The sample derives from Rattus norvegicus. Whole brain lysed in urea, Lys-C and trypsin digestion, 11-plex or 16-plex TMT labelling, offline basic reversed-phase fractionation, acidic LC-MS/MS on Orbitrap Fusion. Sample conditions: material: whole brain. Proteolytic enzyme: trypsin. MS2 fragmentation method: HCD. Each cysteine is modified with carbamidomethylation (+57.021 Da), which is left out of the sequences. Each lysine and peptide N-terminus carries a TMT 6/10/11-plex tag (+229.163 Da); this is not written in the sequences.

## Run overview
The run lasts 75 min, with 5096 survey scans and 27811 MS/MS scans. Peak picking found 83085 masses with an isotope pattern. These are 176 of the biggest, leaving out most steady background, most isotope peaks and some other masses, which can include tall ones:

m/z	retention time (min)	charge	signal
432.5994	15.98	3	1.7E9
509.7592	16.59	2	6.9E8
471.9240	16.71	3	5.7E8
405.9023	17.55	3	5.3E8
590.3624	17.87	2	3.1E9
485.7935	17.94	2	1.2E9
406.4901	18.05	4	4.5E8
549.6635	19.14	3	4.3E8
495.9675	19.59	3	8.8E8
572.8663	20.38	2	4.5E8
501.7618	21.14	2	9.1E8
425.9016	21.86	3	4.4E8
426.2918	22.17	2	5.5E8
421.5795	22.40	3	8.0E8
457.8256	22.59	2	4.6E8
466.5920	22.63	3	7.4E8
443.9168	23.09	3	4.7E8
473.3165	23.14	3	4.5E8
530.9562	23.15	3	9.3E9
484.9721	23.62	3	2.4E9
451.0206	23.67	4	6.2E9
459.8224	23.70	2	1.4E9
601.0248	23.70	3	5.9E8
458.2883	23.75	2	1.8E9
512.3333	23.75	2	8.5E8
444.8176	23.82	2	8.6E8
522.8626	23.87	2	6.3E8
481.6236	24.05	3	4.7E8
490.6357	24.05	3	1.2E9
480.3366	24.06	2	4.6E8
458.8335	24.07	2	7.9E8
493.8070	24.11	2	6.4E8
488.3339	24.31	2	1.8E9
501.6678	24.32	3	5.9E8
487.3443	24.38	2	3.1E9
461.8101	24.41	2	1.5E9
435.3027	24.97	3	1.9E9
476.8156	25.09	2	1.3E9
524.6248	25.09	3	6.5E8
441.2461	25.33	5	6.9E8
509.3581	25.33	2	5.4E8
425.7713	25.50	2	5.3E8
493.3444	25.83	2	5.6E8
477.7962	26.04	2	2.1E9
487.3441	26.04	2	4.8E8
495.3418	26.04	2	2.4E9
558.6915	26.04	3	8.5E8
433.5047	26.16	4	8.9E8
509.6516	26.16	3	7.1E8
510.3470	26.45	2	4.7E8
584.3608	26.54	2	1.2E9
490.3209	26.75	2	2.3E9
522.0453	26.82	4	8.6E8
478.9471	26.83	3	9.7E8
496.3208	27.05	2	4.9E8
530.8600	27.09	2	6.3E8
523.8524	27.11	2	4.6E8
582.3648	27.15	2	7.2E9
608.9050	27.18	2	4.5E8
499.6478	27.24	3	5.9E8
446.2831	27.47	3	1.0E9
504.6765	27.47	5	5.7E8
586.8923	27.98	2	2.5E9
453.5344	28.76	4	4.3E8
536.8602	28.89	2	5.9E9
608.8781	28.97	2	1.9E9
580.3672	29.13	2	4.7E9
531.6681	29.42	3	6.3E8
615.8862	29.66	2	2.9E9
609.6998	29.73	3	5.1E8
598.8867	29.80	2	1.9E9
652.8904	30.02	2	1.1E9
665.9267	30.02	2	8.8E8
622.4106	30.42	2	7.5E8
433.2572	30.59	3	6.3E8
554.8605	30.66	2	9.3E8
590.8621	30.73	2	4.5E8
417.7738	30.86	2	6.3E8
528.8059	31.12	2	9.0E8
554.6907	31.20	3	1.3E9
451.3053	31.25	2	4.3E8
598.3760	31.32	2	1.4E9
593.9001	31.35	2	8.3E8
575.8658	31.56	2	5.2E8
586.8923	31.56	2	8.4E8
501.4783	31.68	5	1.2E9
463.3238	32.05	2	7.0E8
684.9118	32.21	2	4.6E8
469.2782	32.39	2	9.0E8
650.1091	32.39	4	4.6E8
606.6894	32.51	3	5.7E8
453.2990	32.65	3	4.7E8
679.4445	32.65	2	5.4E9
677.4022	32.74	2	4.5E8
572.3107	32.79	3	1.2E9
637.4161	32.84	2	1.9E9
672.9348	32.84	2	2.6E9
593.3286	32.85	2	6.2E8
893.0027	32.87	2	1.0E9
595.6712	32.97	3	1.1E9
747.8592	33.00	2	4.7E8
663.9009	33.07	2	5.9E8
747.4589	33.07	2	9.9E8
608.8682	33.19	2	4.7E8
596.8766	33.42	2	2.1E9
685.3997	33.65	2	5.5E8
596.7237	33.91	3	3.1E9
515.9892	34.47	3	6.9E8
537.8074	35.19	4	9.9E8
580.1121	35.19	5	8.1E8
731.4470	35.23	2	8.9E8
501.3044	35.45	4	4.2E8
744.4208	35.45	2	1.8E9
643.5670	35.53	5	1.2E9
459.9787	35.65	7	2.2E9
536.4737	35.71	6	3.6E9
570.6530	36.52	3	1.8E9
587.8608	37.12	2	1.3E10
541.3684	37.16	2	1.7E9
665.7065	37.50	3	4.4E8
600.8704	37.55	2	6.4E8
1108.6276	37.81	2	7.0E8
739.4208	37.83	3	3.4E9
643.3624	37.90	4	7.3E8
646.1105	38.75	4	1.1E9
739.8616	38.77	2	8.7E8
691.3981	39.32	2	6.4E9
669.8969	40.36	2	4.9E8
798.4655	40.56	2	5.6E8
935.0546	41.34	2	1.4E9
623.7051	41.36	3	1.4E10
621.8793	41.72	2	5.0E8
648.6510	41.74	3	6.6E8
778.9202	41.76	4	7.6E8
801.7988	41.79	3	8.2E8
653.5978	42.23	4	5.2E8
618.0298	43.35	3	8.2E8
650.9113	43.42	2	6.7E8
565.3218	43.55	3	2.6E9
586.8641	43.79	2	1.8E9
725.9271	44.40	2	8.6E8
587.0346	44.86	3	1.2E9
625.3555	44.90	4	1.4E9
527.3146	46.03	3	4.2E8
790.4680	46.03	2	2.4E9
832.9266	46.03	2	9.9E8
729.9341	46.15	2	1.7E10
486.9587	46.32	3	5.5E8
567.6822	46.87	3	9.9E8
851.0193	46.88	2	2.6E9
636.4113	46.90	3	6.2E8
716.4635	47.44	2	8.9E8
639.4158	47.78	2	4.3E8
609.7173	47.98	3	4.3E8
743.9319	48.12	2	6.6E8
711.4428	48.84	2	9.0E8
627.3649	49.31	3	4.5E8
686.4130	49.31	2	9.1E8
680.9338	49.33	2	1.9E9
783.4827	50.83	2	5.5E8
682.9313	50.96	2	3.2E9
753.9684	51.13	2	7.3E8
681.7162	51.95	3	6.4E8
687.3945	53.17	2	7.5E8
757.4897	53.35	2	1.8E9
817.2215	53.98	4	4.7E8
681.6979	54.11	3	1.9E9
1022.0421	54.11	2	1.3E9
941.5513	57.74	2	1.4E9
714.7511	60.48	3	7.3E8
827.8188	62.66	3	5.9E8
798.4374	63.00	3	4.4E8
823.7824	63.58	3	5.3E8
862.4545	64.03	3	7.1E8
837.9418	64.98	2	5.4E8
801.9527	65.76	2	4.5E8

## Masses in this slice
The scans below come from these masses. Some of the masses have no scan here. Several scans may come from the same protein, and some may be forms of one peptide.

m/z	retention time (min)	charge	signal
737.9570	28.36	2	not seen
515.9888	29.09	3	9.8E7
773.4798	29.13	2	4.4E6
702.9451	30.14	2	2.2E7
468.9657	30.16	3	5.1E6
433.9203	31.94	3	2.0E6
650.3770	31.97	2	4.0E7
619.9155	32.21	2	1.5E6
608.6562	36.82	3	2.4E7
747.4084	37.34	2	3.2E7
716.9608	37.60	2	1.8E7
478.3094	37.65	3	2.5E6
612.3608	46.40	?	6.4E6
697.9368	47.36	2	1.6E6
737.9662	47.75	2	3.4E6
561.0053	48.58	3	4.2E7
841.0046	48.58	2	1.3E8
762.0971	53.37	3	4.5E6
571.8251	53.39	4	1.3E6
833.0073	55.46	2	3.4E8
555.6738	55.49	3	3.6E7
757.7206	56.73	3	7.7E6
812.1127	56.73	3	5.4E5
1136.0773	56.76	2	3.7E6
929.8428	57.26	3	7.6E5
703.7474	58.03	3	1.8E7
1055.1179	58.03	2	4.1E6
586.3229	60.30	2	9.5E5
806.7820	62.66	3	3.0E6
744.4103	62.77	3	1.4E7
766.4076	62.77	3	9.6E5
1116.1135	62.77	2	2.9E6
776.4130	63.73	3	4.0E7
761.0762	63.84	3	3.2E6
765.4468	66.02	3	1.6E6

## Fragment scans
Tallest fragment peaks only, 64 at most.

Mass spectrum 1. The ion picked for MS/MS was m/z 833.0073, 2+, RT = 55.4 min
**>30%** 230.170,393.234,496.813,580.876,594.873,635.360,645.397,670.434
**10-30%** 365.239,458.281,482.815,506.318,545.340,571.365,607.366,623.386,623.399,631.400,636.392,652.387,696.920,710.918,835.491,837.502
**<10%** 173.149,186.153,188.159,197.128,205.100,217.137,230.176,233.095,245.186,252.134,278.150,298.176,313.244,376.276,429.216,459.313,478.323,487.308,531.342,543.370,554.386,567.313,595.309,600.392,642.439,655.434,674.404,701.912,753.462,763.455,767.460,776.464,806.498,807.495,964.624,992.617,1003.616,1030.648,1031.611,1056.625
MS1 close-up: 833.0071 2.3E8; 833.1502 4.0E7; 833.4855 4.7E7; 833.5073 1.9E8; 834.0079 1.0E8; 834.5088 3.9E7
Matched peaks: tag ion 230.170, b7++ 645.397, b6++ 594.873, b3+ 635.360, b1+ 393.234, b8++ 710.918, b7-H2O++ 636.392, b2+ 506.318, a1+ 365.239, b5++ 545.340, a3+ 607.366, b4+ 992.617, internal PVT 298.176, b8-H2O++ 701.912, a2+ 478.323, internal LEK 600.392, y2+ 245.186, a4+ 964.624, y7+ 1030.648, b9++ 767.460, internal PVTM 429.216, internal KPVT 655.434, internal KPV 554.386
Proposed peptide: YLEKPVTMLL (prob. 0.99)
Source protein: Dihydrolipoyllysine-residue acetyltransferase component of pyruvate dehydrogenase complex, mitochondrial (Dlat, P08461)

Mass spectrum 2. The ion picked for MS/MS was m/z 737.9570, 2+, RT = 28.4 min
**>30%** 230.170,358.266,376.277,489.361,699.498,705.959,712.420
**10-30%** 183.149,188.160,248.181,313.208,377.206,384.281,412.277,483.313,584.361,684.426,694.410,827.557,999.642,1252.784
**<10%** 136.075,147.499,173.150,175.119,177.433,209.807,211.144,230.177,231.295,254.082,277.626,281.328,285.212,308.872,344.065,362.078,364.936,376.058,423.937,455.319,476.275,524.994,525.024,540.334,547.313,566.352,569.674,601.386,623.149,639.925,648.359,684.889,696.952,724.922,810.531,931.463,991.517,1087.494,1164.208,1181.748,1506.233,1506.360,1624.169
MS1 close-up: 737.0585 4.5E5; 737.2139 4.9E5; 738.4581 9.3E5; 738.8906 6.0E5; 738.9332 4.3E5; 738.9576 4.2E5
Matched peaks: tag ion 230.170, p-CH4SO++ 705.959, y4+ 699.498, y1+ 376.277, y2+ 489.361, y1-H2O+ 358.266, b5-CH4SO+ 712.420, b4-CH4SO+ 584.361, b3-CH4SO+ 483.313, b2-CH4SO+ 412.277, y5+ 827.557, b1+ 377.206, y7+ 999.642, y5-NH3+ 810.531, b3+ 547.313, b4+ 648.359, b2+ 476.275
Proposed peptide: M[Oxidation]VATQPILK (prob. 0.99)
Source protein: N-lysine methyltransferase SETD6 (Setd6, D3ZSK5)

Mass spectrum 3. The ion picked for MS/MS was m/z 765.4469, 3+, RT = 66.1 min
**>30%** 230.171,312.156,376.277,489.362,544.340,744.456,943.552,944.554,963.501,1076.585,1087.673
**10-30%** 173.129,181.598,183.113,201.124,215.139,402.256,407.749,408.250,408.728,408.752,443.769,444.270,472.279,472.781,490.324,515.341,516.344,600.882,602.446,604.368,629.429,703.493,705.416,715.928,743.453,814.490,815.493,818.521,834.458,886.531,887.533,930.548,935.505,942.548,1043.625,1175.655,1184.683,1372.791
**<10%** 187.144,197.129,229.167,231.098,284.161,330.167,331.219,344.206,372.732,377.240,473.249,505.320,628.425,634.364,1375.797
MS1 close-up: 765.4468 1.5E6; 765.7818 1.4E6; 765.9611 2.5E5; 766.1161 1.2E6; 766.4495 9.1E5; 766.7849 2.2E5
Matched peaks: b6+ 963.501, y2+ 489.362, y1+ 376.277, tag ion 230.171, b7+ 1076.585, internal TLD-H2O 312.156, b5+ 834.458, b3+ 604.368, b4+ 705.416, y5+ 818.521, y4+ 703.493, y3+ 602.446, a6+ 935.505, b2+ 490.324, b8+ 1175.655, internal TLD 330.167, b1+ 377.240
Proposed peptide: FINTEELVSTLDTILK (prob. 0.99)
Source protein: KICSTOR subunit 2 (Kics2, A0ABK0LKT6)

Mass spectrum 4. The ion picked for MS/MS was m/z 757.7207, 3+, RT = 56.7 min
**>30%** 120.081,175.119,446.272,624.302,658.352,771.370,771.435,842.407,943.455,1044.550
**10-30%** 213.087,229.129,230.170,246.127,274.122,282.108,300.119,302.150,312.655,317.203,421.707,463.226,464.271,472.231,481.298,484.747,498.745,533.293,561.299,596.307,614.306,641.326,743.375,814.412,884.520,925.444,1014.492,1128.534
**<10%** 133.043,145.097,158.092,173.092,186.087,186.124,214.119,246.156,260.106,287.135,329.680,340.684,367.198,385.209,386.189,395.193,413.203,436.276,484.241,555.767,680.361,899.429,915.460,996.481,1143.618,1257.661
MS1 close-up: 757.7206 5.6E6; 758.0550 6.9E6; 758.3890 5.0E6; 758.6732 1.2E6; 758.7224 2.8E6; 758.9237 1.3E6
Matched peaks: y6+ 658.352, b3+ 624.302, y4+ 446.272, b4+ 771.370, b5+ 842.407, y9+ 1044.550, F immonium 120.081, y7+ 771.435, y1+ 175.119, b6+ 943.455, b8+ 1128.534, y8+ 884.520, b6-H2O+ 925.444, internal CL-CO 246.127, a4+ 743.375, b2+ 464.271, internal PDS 300.119, a3+ 596.307, b7+ 1014.492, y6-NH3+ 641.326, tag ion 230.170, b1+ 317.203, internal CL 274.122, y5+ 561.299, a5+ 814.412, y2-NH3+ 229.129, internal PD 213.087, internal PDS-H2O 282.108, internal NV-CO 186.124, C(cam) immonium 133.043, internal LPDS 413.203, y10+ 1143.618, internal AT 173.092, internal AT-CO 145.097, b7-H2O+ 996.481, y11+ 1257.661, a2+ 436.276, a6+ 915.460, y1-NH3+ 158.092, internal AN 186.087, internal TAN 287.135, y2+ 246.156, y6++ 329.680, internal VC 260.106, internal PDSLA 484.241, internal NV 214.119
Proposed peptide: SFCFATANVCLLPDSLAR (prob. 0.99)
Source protein: Sphingomyelin phosphodiesterase 3 (Smpd3, O35049)

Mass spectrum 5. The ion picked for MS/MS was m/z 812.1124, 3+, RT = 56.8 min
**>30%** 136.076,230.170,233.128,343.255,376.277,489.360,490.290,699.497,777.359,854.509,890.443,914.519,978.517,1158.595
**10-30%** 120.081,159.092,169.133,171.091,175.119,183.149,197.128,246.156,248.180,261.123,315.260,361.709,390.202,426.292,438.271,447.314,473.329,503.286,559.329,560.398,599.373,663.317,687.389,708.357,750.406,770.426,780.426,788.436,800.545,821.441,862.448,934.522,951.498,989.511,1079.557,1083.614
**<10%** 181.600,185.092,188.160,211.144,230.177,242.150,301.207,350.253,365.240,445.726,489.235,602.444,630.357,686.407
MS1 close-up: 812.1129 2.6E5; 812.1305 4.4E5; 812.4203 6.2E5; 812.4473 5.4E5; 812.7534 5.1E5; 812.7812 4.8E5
Matched peaks: tag ion 230.170, y7+ 854.509, Y immonium 136.076, b2+ 490.290, b1+ 343.255, b6+ 978.517, b6-CH4SO+ 914.519, y1+ 175.119, a1+ 315.260, y9+ 1083.614, b2-CH4SO+ 426.292, b4+ 750.406, internal QPVI 438.271, b4-CH4SO+ 686.407, internal PYLD 489.235
Proposed peptide: LM[Oxidation]PYLDPYITQPVIQIER (prob. 0.90)
Source protein: Phosphoinositide 3-kinase regulatory subunit 4 (Pik3r4, P0C0R5)

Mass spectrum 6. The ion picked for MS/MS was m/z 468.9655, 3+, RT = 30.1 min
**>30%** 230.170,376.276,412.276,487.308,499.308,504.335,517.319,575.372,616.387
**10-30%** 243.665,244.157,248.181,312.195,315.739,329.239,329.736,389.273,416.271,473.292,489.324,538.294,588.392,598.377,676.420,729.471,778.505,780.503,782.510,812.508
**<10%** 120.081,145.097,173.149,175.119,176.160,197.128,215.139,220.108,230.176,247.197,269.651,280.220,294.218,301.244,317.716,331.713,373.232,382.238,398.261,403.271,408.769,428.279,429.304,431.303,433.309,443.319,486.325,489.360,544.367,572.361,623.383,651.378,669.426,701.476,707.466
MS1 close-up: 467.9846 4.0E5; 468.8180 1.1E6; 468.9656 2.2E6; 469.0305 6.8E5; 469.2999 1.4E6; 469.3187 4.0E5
Matched peaks: b3+ 517.319, b4+ 616.387, y1+ 376.276, tag ion 230.170, y2+ 504.335, y3+ 575.372, b3-H2O+ 499.308, y2-NH3+ 487.308, a4+ 588.392, b2+ 416.271, b5+ 729.471, y4+ 676.420, a3+ 489.324, b4-H2O+ 598.377, b1+ 329.239, b6-H2O+ 812.508, y2-NH3++ 244.157, a1+ 301.244, internal LT-H2O 197.128, b2-H2O+ 398.261, y2-H2O+ 486.325, a5+ 701.476, internal LT 215.139
Proposed peptide: VSTVLTAQK (prob. 0.99)
Source protein: Serotransferrin (Tf, P12346)

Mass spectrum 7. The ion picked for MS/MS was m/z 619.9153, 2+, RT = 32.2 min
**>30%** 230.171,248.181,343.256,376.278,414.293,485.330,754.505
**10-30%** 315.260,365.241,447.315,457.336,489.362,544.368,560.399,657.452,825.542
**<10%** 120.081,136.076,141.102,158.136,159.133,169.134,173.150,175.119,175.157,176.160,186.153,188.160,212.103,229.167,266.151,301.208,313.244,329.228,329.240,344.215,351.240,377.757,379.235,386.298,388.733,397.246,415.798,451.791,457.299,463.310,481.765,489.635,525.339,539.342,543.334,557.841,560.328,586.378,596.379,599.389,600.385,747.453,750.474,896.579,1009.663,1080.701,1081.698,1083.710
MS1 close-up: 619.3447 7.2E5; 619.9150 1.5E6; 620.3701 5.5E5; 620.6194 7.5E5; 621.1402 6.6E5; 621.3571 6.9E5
Matched peaks: tag ion 230.171, y5+ 754.505, b2+ 414.293, b3+ 485.330, y1+ 376.278, b1+ 343.256, y4+ 657.452, a1+ 315.260, y2+ 489.362, y6+ 825.542, y3+ 560.399, a3+ 457.336, a2+ 386.298, y5++ 377.757, y7+ 896.579, internal PPAL 379.235, internal APP 266.151, b6+ 750.474, y4++ 329.228
Proposed peptide: LAAPPALK (prob. 0.99)
Source protein: DNA polymerase delta subunit 3 (Pold3, A0A8I6G366)

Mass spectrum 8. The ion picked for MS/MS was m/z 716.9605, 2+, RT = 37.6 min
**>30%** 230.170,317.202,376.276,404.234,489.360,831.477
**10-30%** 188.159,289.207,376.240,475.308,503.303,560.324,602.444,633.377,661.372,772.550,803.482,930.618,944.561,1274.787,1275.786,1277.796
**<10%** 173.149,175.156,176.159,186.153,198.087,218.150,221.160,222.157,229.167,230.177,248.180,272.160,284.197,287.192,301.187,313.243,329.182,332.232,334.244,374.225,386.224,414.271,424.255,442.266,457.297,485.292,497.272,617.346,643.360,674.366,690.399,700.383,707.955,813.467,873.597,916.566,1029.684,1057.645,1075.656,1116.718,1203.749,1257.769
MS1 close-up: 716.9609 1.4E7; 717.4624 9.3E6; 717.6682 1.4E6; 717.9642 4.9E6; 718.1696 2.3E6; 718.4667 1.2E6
Matched peaks: tag ion 230.170, y1+ 376.276, b2+ 404.234, b7+ 831.477, y2+ 489.360, b1+ 317.202, b8+ 944.561, a7+ 803.482, a3+ 475.308, b3+ 503.303, y3+ 602.444, a2+ 376.240, b4+ 560.324, y7+ 930.618, b5+ 661.372, a1+ 289.207, y5+ 772.550, a5+ 633.377, b9+ 1057.645, b2-H2O+ 386.224, y6+ 873.597, a8+ 916.566, y9+ 1116.718, b6-H2O+ 700.383, y8+ 1029.684, p-H2O++ 707.955, internal GTGL 329.182, b3-H2O+ 485.292, b7-H2O+ 813.467, y7-NH3++ 457.297, internal TGL 272.160, b5-H2O+ 643.360, internal GLL 284.197
Proposed peptide: SSVGTGLLLK (prob. 0.99)
Source protein: Transferrin receptor protein 1 (Tfrc, Q99376)

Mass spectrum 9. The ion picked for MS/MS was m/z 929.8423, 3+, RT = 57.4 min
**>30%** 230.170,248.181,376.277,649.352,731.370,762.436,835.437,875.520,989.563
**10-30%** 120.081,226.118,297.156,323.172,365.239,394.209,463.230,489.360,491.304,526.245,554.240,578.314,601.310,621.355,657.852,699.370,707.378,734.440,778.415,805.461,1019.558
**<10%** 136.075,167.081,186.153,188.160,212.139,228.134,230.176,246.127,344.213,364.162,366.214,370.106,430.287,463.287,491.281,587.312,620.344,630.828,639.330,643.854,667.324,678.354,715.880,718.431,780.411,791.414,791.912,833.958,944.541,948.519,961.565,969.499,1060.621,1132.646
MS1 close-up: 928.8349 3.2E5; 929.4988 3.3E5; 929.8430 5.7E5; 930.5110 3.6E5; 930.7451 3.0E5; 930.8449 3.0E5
Matched peaks: tag ion 230.170, b7+ 989.563, b4+ 649.352, y1+ 376.277, b5+ 762.436, b6+ 875.520, y6+ 835.437, internal PPQ 323.172, internal PPQA 394.209, b3+ 578.314, internal PQ 226.118, internal PPQAC 554.240, a4+ 621.355, F immonium 120.081, y4+ 707.378, y8+ 1019.558, y5+ 778.415, y2+ 491.304, internal PQA 297.156, a5+ 734.440, internal IN 228.134, b1+ 344.213, internal PPQACI 667.324, y3+ 620.344, y7+ 948.519, a7+ 961.565, y9+ 1132.646, b2+ 491.281, a2+ 463.287
Proposed peptide: NFSAIINPPQACILAIGASEDK (prob. 0.99)
Source protein: Dihydrolipoyllysine-residue acetyltransferase component of pyruvate dehydrogenase complex, mitochondrial (Dlat, P08461)

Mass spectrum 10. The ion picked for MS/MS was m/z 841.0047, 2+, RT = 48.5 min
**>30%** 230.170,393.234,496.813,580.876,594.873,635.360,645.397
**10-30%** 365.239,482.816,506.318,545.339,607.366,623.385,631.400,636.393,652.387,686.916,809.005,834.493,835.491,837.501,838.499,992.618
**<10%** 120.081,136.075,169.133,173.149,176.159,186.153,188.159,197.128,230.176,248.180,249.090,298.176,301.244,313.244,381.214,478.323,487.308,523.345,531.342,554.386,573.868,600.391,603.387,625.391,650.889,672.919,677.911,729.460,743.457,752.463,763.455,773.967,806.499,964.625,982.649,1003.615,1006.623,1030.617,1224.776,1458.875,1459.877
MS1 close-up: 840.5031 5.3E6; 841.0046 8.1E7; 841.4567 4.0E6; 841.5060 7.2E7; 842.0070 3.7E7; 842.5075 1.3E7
Compared with scan 1, the neutral mass is about 15.99 Da heavier. Recurring here: scan 1's b1+, b2+, b3+, b4+, b5++, b6++ and b7++.
Matched peaks: tag ion 230.170, b7++ 645.397, b3+ 635.360, b6++ 594.873, b1+ 393.234, p-CH4SO++ 809.005, b2+ 506.318, a1+ 365.239, b5++ 545.339, b7-H2O++ 636.393, a3+ 607.366, b4+ 992.618, internal LEK 600.391, a2+ 478.323, y7-CH4SO+ 982.649, internal PVT 298.176, a4+ 964.625, y9-CH4SO+ 1224.776, internal KPV 554.386, y6-CH4SO+ 625.391, Y immonium 136.075
Proposed peptide: YLEKPVTM[Oxidation]LL (prob. 0.99)
Source protein: Dihydrolipoyllysine-residue acetyltransferase component of pyruvate dehydrogenase complex, mitochondrial (Dlat, P08461)

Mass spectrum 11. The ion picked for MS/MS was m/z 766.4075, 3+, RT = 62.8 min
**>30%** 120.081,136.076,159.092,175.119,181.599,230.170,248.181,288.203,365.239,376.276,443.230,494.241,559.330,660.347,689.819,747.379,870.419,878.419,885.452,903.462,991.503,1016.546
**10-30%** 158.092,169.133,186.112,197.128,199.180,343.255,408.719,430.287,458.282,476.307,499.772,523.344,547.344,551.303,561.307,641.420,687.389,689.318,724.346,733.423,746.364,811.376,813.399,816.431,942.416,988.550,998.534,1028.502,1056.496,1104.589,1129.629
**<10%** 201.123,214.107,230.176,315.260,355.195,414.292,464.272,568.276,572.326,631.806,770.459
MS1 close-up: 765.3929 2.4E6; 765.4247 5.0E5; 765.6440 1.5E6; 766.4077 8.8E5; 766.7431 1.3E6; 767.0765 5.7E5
Matched peaks: tag ion 230.170, b6-H2O+ 885.452, b7+ 1016.546, b6+ 903.462, F immonium 120.081, y8-CH4SO+ 878.419, y1+ 175.119, y7-CH4SO+ 747.379, y6-CH4SO+ 660.347, y9-CH4SO+ 991.503, b3+ 559.330, b4+ 687.389, b5+ 816.431, b8+ 1129.629, y7+ 811.376, b1+ 343.255, y10-CH4SO+ 1104.589, b2+ 430.287, b7-H2O+ 998.534, y8+ 942.416, a7+ 988.550, y6+ 724.346, y1-NH3+ 158.092, a1+ 315.260
Proposed peptide: LSEQESLLLLMSPSM[Oxidation]AFR (prob. 0.98)
Source protein: Breakpoint cluster region protein (Bcr, F1LXF1)

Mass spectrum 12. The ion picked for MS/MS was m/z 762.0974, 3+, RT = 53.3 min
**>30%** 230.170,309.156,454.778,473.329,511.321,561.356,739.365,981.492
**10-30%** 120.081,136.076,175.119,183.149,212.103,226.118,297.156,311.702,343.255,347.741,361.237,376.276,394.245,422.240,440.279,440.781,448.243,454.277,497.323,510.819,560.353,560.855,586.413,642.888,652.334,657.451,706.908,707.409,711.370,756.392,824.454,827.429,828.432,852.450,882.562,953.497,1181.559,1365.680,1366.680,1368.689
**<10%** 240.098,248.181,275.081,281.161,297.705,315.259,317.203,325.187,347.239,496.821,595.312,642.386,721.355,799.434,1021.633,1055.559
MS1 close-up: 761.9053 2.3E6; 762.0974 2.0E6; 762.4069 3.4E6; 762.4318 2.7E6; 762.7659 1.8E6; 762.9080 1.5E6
Matched peaks: y2+ 473.329, tag ion 230.170, b7+ 981.492, b5+ 739.365, internal PPN 309.156, internal PQA 297.156, b6+ 852.450, y1+ 376.276, y6+ 882.562, F immonium 120.081, b2+ 448.243, b4+ 652.334, a5+ 711.370, internal PPNI 422.240, y3+ 586.413, a7+ 953.497, y4+ 657.451, a6+ 824.454, b1+ 317.203, b3+ 595.312, b5-H2O+ 721.355, internal PNI 325.187
Proposed peptide: SMFGSLEPPNIPQALPK (prob. 0.99)
Source protein: Phosphoinositide 3-kinase regulatory subunit 4 (Pik3r4, P0C0R5)

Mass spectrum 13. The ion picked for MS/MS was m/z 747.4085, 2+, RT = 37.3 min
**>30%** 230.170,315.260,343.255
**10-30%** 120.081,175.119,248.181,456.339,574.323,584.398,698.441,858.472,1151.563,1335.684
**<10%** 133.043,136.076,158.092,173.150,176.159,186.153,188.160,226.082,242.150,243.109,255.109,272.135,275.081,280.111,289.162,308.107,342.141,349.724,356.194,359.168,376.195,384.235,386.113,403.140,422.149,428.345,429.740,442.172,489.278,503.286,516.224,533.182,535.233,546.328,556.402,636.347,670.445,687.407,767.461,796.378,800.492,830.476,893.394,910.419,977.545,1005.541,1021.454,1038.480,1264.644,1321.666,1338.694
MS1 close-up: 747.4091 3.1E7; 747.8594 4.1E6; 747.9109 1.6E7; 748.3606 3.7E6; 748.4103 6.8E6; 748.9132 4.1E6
Matched peaks: tag ion 230.170, b1+ 343.255, a1+ 315.260, b2+ 456.339, y1+ 175.119, b3+ 584.398, F immonium 120.081, b5+ 858.472, y9+ 1151.563, b4+ 698.441, internal NC 275.081, y8+ 1038.480, a5+ 830.476, internal NCF 422.149, C(cam) immonium 133.043, y1-NH3+ 158.092, y2-NH3+ 272.135, y7+ 910.419, internal IQ 242.150, internal QN 243.109, y4+ 489.278, internal CF-CO 280.111, a6+ 977.545, b6+ 1005.541, internal CF 308.107, y2+ 289.162, y3-NH3+ 359.168, y5+ 636.347, internal QNC 403.140, y6+ 796.378, y3+ 376.195, a2+ 428.345, y8-NH3+ 1021.454, internal IQN 356.194, internal IQNC 516.224, internal NCFL 535.233, y7-NH3+ 893.394, a3+ 556.402, a4+ 670.445
Proposed peptide: IIQNCFLSNR (prob. 0.99)
Source protein: Phosphatidylinositol 4-kinase alpha (Pi4ka, O08662)

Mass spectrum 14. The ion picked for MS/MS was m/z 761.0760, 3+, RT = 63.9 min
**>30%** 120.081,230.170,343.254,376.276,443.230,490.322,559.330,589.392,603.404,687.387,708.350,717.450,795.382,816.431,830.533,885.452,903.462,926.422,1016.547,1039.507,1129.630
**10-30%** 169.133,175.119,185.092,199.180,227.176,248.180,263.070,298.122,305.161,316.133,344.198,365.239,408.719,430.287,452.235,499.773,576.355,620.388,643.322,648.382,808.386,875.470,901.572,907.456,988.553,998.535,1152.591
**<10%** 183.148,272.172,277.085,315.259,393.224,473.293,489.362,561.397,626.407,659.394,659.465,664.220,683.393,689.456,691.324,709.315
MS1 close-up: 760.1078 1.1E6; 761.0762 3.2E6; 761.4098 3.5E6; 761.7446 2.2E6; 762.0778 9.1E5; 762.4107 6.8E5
Against scan 11, the neutral mass is about 15.99 Da lighter. Shared peaks include scan 11's b2+, b3+, b4+, b5+, b6+, b7+, b8+ and y1+. Shifted by that mass: that scan's y6+ to 708.350, y7+ to 795.382, y8+ to 926.422.
Matched peaks: tag ion 230.170, b6+ 903.462, b6-H2O+ 885.452, b7+ 1016.547, y7+ 795.382, y6+ 708.350, y8+ 926.422, F immonium 120.081, b3+ 559.330, b5+ 816.431, b1+ 343.254, b8+ 1129.630, b4+ 687.387, y9+ 1039.507, y1+ 175.119, b7-H2O+ 998.535, b2+ 430.287, y10+ 1152.591, a7+ 988.553, y2-NH3+ 305.161, internal SP 185.092, a6+ 875.470, internal LL-CO 199.180, internal LL 227.176, internal MSP-H2O 298.122, internal MSP 316.133, y6-NH3+ 691.324, a1+ 315.259, y3+ 393.224, a4+ 659.394
Proposed peptide: LSEQESLLLLMSPSMAFR (prob. 0.99)
Source protein: Breakpoint cluster region protein (Bcr, F1LXF1)

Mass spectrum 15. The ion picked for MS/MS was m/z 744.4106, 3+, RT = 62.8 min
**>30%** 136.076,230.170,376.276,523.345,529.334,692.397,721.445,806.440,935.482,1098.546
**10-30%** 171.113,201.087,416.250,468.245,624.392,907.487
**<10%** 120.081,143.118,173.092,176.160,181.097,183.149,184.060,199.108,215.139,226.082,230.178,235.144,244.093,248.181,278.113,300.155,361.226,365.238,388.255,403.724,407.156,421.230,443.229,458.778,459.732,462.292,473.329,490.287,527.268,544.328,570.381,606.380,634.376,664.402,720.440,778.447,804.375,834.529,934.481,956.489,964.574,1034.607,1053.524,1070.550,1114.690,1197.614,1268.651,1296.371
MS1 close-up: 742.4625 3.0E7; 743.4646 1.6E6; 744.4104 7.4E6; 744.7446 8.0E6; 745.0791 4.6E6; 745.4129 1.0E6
Matched peaks: b5+ 935.482, y4+ 721.445, Y immonium 136.076, b6+ 1098.546, tag ion 230.170, y1+ 376.276, b2+ 529.334, y2+ 523.345, b4+ 806.440, b3+ 692.397, y3+ 624.392, b1+ 416.250, a5+ 907.487, internal VA 171.113, internal AE 201.087, a6+ 1070.550, internal NE 244.093, y4++ 361.226, a1+ 388.255, y5+ 834.529, b8+ 1268.651, b7+ 1197.614, internal NE-H2O 226.082, internal YN 278.113, F immonium 120.081, internal VA-CO 143.118, a3+ 664.402, a4+ 778.447, internal PT-H2O 181.097, internal PT 199.108, y7+ 1034.607, internal AE-CO 173.092, internal YNE 407.156, y3-H2O+ 606.380, internal VAE 300.155
Proposed peptide: WLYNEYVAELPTFK (prob. 0.99)
Source protein: Protein unc-13 homolog A (Unc13a, Q62768)

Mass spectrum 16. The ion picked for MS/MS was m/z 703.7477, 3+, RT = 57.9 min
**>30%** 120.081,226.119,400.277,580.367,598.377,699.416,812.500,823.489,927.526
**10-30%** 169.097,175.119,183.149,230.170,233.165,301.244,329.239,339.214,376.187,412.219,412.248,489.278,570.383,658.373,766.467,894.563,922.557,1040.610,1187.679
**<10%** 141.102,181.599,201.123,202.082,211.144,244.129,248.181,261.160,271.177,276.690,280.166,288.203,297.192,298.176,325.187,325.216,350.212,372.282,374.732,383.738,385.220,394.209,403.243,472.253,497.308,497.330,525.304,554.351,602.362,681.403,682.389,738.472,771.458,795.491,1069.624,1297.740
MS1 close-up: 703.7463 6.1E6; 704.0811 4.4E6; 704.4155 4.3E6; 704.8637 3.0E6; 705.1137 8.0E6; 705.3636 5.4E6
Matched peaks: y6+ 699.416, b7+ 823.489, b4+ 598.377, b2+ 400.277, y7+ 812.500, F immonium 120.081, internal PAG 226.119, b4-H2O+ 580.367, y8+ 927.526, b8+ 922.557, y1+ 175.119, tag ion 230.170, b1+ 329.239, internal FI-CO 233.165, b6+ 766.467, internal FID 376.187, internal IP-CO 183.149, y4+ 489.278, a8+ 894.563, y9+ 1040.610, y10+ 1187.679, internal PISN 412.219, a4+ 570.383, a1+ 301.244, internal AP 169.097, y6-NH3+ 682.389, internal AP-CO 141.102, internal IP 211.144, y2-NH3+ 271.177, internal SN 202.082, internal PIS 298.176, b9+ 1069.624, a2+ 372.282, internal FI 261.160, y5+ 602.362, y6-H2O+ 681.403, a6+ 738.472, y6++ 350.212, internal IS 201.123, internal PISNI 525.304, a7+ 795.491, y2+ 288.203, b11+ 1297.740, y4-NH3+ 472.253, b3+ 497.330, internal PIS-H2O 280.166, y3-NH3+ 385.220, internal PAGV 325.187
Proposed peptide: VAPTPAGVFIDIPISNIR (prob. 0.99)
Source protein: Dihydrolipoyllysine-residue acetyltransferase component of pyruvate dehydrogenase complex, mitochondrial (Dlat, P08461)

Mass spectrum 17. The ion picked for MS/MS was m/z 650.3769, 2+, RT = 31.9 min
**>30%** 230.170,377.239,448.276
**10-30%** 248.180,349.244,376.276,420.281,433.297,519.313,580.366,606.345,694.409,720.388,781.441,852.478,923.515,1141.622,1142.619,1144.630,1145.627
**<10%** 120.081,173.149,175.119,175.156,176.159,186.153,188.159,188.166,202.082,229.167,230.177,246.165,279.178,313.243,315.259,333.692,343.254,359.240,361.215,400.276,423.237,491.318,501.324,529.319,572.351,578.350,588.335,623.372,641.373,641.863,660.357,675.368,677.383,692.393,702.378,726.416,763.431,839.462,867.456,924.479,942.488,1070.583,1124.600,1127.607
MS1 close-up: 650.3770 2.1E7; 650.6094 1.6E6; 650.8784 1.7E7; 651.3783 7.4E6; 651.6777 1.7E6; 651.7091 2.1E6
Matched peaks: tag ion 230.170, b1+ 377.239, b2+ 448.276, y2+ 433.297, a1+ 349.244, b3+ 519.313, b5+ 720.388, y5+ 781.441, y3+ 580.366, y7+ 923.515, y6+ 852.478, y1+ 376.276, b4+ 606.345, a2+ 420.281, y4+ 694.409, a6+ 839.462, b6+ 867.456, a5+ 692.393, a3+ 491.318, b5-H2O+ 702.378, b7+ 924.479, a4+ 578.350, F immonium 120.081, p-NH3++ 641.863, y4-NH3+ 677.383, y5-H2O+ 763.431, internal SN 202.082, b4-H2O+ 588.335, p-H2O++ 641.373
Proposed peptide: FAASNFGK (prob. 0.99)
Source protein: Protein unc-13 homolog A (Unc13a, Q62768) (or a close relative)

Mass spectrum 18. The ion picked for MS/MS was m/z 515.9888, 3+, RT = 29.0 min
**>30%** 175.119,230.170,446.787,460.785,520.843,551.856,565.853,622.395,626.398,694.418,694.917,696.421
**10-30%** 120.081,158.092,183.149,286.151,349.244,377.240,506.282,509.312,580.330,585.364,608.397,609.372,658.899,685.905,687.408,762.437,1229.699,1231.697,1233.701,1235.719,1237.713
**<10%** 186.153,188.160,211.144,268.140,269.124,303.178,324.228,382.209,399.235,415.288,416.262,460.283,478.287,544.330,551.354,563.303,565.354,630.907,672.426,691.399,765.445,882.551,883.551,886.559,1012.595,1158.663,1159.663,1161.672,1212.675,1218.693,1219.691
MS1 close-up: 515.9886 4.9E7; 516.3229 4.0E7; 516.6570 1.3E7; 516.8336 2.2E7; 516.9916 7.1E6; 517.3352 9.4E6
Matched peaks: b4++ 460.785, b6++ 565.853, tag ion 230.170, y1+ 175.119, y5+ 626.398, b7++ 622.395, y7++ 520.843, b2+ 506.282, y8++ 585.364, b1+ 377.240, y2-NH3+ 286.151, y5-NH3+ 609.372, b5++ 509.312, F immonium 120.081, a1+ 349.244, y1-NH3+ 158.092, y2+ 303.178, b3+ 563.303, y3+ 416.262, internal EGK 544.330, internal PLL 324.228, a2+ 478.287, y3-NH3+ 399.235
Proposed peptide: FEGKPLLQR (prob. 0.99)
Source protein: BolA family member 2 (AABR07034928.1, A0A8I6B1N2)

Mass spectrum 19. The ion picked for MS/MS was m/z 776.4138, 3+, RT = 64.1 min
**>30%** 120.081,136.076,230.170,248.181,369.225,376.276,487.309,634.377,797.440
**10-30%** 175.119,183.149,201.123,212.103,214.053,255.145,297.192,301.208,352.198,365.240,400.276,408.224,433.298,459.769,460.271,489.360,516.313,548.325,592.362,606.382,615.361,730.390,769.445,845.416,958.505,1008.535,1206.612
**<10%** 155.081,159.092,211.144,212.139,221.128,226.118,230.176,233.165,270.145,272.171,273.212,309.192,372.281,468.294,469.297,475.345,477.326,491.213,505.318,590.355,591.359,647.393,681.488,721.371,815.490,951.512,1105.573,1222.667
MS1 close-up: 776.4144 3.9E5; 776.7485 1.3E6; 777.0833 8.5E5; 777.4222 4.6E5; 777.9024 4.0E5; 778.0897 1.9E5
Matched peaks: tag ion 230.170, b5+ 797.440, y3+ 369.225, F immonium 120.081, b4+ 634.377, Y immonium 136.076, b3+ 487.309, y1+ 175.119, y3-NH3+ 352.198, internal PGG 212.103, b2+ 400.276, a4+ 606.382, y5+ 615.361, y7+ 845.416, y6+ 730.390, y2-NH3+ 255.145, b8+ 1008.535, a5+ 769.445, b1+ 301.208, y10+ 1206.612, y8+ 958.505, y9+ 1105.573, b3-H2O+ 469.297, a2+ 372.281, internal PG 155.081, y2+ 272.171, a1+ 273.212, b7+ 951.512, y4+ 468.294, internal FLDD 491.213, b10+ 1222.667
Proposed peptide: AVSFYPGGLTFLDDFVPPR (prob. 0.99)
Source protein: Carnosine synthase 1 (Carns1, A0ABK0L9C0)

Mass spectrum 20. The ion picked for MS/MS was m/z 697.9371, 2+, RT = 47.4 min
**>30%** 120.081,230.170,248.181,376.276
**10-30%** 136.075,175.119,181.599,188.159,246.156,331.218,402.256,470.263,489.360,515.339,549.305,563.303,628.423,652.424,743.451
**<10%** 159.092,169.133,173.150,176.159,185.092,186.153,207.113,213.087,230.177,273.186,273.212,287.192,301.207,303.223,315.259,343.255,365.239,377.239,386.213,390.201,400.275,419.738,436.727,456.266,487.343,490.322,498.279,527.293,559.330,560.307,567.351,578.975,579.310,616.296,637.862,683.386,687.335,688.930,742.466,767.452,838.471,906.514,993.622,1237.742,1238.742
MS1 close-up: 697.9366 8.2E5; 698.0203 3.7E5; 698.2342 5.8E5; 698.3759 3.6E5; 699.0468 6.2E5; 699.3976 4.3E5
Matched peaks: tag ion 230.170, y1+ 376.276, b3+ 515.339, b5+ 743.451, b2+ 402.256, b1+ 331.218, y3+ 652.424, Y immonium 136.075, y2+ 489.360, b4+ 628.423, a3+ 487.343, a1+ 303.223, b6+ 906.514, y6+ 993.622, y4+ 767.452, p-H2O++ 688.930
Proposed peptide: TALLDYIK (prob. 0.99)
Source protein: SPG11 vesicle trafficking associated, spatacsin (Spg11, A0A0G2JZP7)

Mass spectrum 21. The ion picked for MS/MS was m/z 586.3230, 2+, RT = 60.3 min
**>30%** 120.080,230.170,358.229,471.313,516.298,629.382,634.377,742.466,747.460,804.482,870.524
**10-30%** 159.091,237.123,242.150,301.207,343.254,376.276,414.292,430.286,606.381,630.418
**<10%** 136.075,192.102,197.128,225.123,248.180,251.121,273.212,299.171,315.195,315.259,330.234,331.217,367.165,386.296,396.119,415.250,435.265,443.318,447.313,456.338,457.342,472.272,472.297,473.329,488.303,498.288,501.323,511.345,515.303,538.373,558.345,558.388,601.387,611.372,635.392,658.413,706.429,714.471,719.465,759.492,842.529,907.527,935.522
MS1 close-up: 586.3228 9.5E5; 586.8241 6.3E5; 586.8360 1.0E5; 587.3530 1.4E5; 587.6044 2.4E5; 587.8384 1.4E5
Matched peaks: F immonium 120.080, b5+ 804.482, b3+ 634.377, b2+ 471.313, tag ion 230.170, b4+ 747.460, b1+ 358.229, y2+ 237.123, a3+ 606.381, a2+ 443.318, Y immonium 136.075, b6+ 935.522, a6+ 907.527, a4+ 719.465, a1+ 330.234
Proposed peptide: QLYLGMFA (prob. 0.90)
Source protein: Tetratricopeptide repeat protein 9C (Ttc9c, Q6P5P3)

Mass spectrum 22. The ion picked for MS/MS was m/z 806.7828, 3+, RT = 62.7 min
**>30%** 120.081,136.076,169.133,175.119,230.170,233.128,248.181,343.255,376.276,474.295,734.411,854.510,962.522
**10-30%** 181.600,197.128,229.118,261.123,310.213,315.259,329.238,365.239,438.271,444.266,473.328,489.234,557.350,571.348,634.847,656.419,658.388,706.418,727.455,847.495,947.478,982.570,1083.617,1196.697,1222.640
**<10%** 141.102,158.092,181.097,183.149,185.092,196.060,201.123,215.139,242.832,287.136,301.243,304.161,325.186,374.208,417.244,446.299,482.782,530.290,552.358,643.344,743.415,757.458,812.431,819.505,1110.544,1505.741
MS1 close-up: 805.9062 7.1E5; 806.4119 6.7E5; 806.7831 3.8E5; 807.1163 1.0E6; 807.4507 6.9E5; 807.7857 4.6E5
Against scan 5, this peptide measures about 15.99 Da lighter. The peaks in common include that scan's b1+, y1+, y7+ and y9+. Shifted by that mass: that scan's b2+ to 474.295, b4+ to 734.411, b6+ to 962.522.
Matched peaks: b6+ 962.522, tag ion 230.170, b2+ 474.295, y7+ 854.510, b1+ 343.255, internal PY-CO 233.128, b4+ 734.411, Y immonium 136.076, internal PV-CO 169.133, y1+ 175.119, internal PV 197.128, y9+ 1083.617, internal PY 261.123, internal PYLD 489.234, a1+ 315.259, internal QPVI 438.271, b5+ 847.495, y8+ 982.570, a4+ 706.418, y10+ 1196.697, internal LD 229.118, b8+ 1222.640, b3+ 571.348, internal PVI 310.213, y5+ 658.388, internal PYL 374.208, y2+ 304.161, a2+ 446.299, y6+ 757.458, internal QPV 325.186, a5+ 819.505, internal LD-CO 201.123, internal IT 215.139, y8-H2O++ 482.782, y1-NH3+ 158.092, y3+ 417.244, y2-NH3+ 287.136
Proposed peptide: LMPYLDPYITQPVIQIER (prob. 0.99)
Source protein: Phosphoinositide 3-kinase regulatory subunit 4 (Pik3r4, P0C0R5)

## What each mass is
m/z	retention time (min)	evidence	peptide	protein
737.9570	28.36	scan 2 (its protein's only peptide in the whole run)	M[Oxidation]VATQPILK	Setd6 (rests on one peptide)
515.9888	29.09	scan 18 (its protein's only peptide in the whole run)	FEGKPLLQR	BolA family member 2 (A0A8I6B1N2) (rests on one peptide)
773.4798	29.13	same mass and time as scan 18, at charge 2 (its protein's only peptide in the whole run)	FEGKPLLQR	BolA family member 2 (A0A8I6B1N2) (rests on one peptide)
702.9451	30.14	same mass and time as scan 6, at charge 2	VSTVLTAQK	Tf
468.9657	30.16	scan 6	VSTVLTAQK	Tf
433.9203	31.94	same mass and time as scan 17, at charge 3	FAASNFGK	Unc13a (or a close relative)
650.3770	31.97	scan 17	FAASNFGK	Unc13a (or a close relative)
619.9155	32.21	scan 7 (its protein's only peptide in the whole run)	LAAPPALK	Pold3 (rests on one peptide)
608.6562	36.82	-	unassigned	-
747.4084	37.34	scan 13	IIQNCFLSNR	Pi4ka
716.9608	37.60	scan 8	SSVGTGLLLK	Tfrc
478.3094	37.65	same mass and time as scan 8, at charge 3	SSVGTGLLLK	Tfrc
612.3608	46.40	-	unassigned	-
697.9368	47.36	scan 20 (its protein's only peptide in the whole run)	TALLDYIK	Spg11 (rests on one peptide)
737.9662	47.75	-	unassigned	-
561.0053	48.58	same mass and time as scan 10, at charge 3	YLEKPVTM[Oxidation]LL	Dlat
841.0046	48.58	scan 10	YLEKPVTM[Oxidation]LL	Dlat
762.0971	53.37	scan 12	SMFGSLEPPNIPQALPK	Pik3r4
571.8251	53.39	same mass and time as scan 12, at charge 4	SMFGSLEPPNIPQALPK	Pik3r4
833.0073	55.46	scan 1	YLEKPVTMLL	Dlat
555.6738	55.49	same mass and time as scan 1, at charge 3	YLEKPVTMLL	Dlat
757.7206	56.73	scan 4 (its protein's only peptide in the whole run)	SFCFATANVCLLPDSLAR	Smpd3 (rests on one peptide)
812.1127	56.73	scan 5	LM[Oxidation]PYLDPYITQPVIQIER	Pik3r4
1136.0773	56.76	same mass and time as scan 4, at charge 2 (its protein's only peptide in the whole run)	SFCFATANVCLLPDSLAR	Smpd3 (rests on one peptide)
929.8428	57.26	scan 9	NFSAIINPPQACILAIGASEDK	Dlat
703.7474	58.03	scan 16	VAPTPAGVFIDIPISNIR	Dlat
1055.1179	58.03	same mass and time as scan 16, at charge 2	VAPTPAGVFIDIPISNIR	Dlat
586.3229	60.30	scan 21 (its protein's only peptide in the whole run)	QLYLGMFA	Ttc9c (rests on one peptide)
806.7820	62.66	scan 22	LMPYLDPYITQPVIQIER	Pik3r4
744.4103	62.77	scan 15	WLYNEYVAELPTFK	Unc13a
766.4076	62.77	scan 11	LSEQESLLLLMSPSM[Oxidation]AFR	Bcr
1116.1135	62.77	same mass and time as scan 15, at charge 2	WLYNEYVAELPTFK	Unc13a
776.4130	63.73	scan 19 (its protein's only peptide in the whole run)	AVSFYPGGLTFLDDFVPPR	Carns1 (rests on one peptide)
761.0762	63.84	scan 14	LSEQESLLLLMSPSMAFR	Bcr
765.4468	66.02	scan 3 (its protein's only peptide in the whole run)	FINTEELVSTLDTILK	Kics2 (rests on one peptide)

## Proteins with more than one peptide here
- Scans 1, 9, 10 and 16: 3 peptides of Dihydrolipoyllysine-residue acetyltransferase component of pyruvate dehydrogenase complex, mitochondrial (Dlat, P08461). These scans cover residues 397-414, 560-581 and 623-632 of its 632 residues.
- Scans 5, 12 and 22: 2 peptides of Phosphoinositide 3-kinase regulatory subunit 4 (Pik3r4, P0C0R5). These scans cover residues 695-712 and 861-877 of its 1358 residues.
- Scans 15 and 17: 2 peptides of Protein unc-13 homolog A (Unc13a, Q62768). These scans cover residues 936-943 and 1135-1148 of its 1735 residues. 1 of the peptides could also come from a close relative.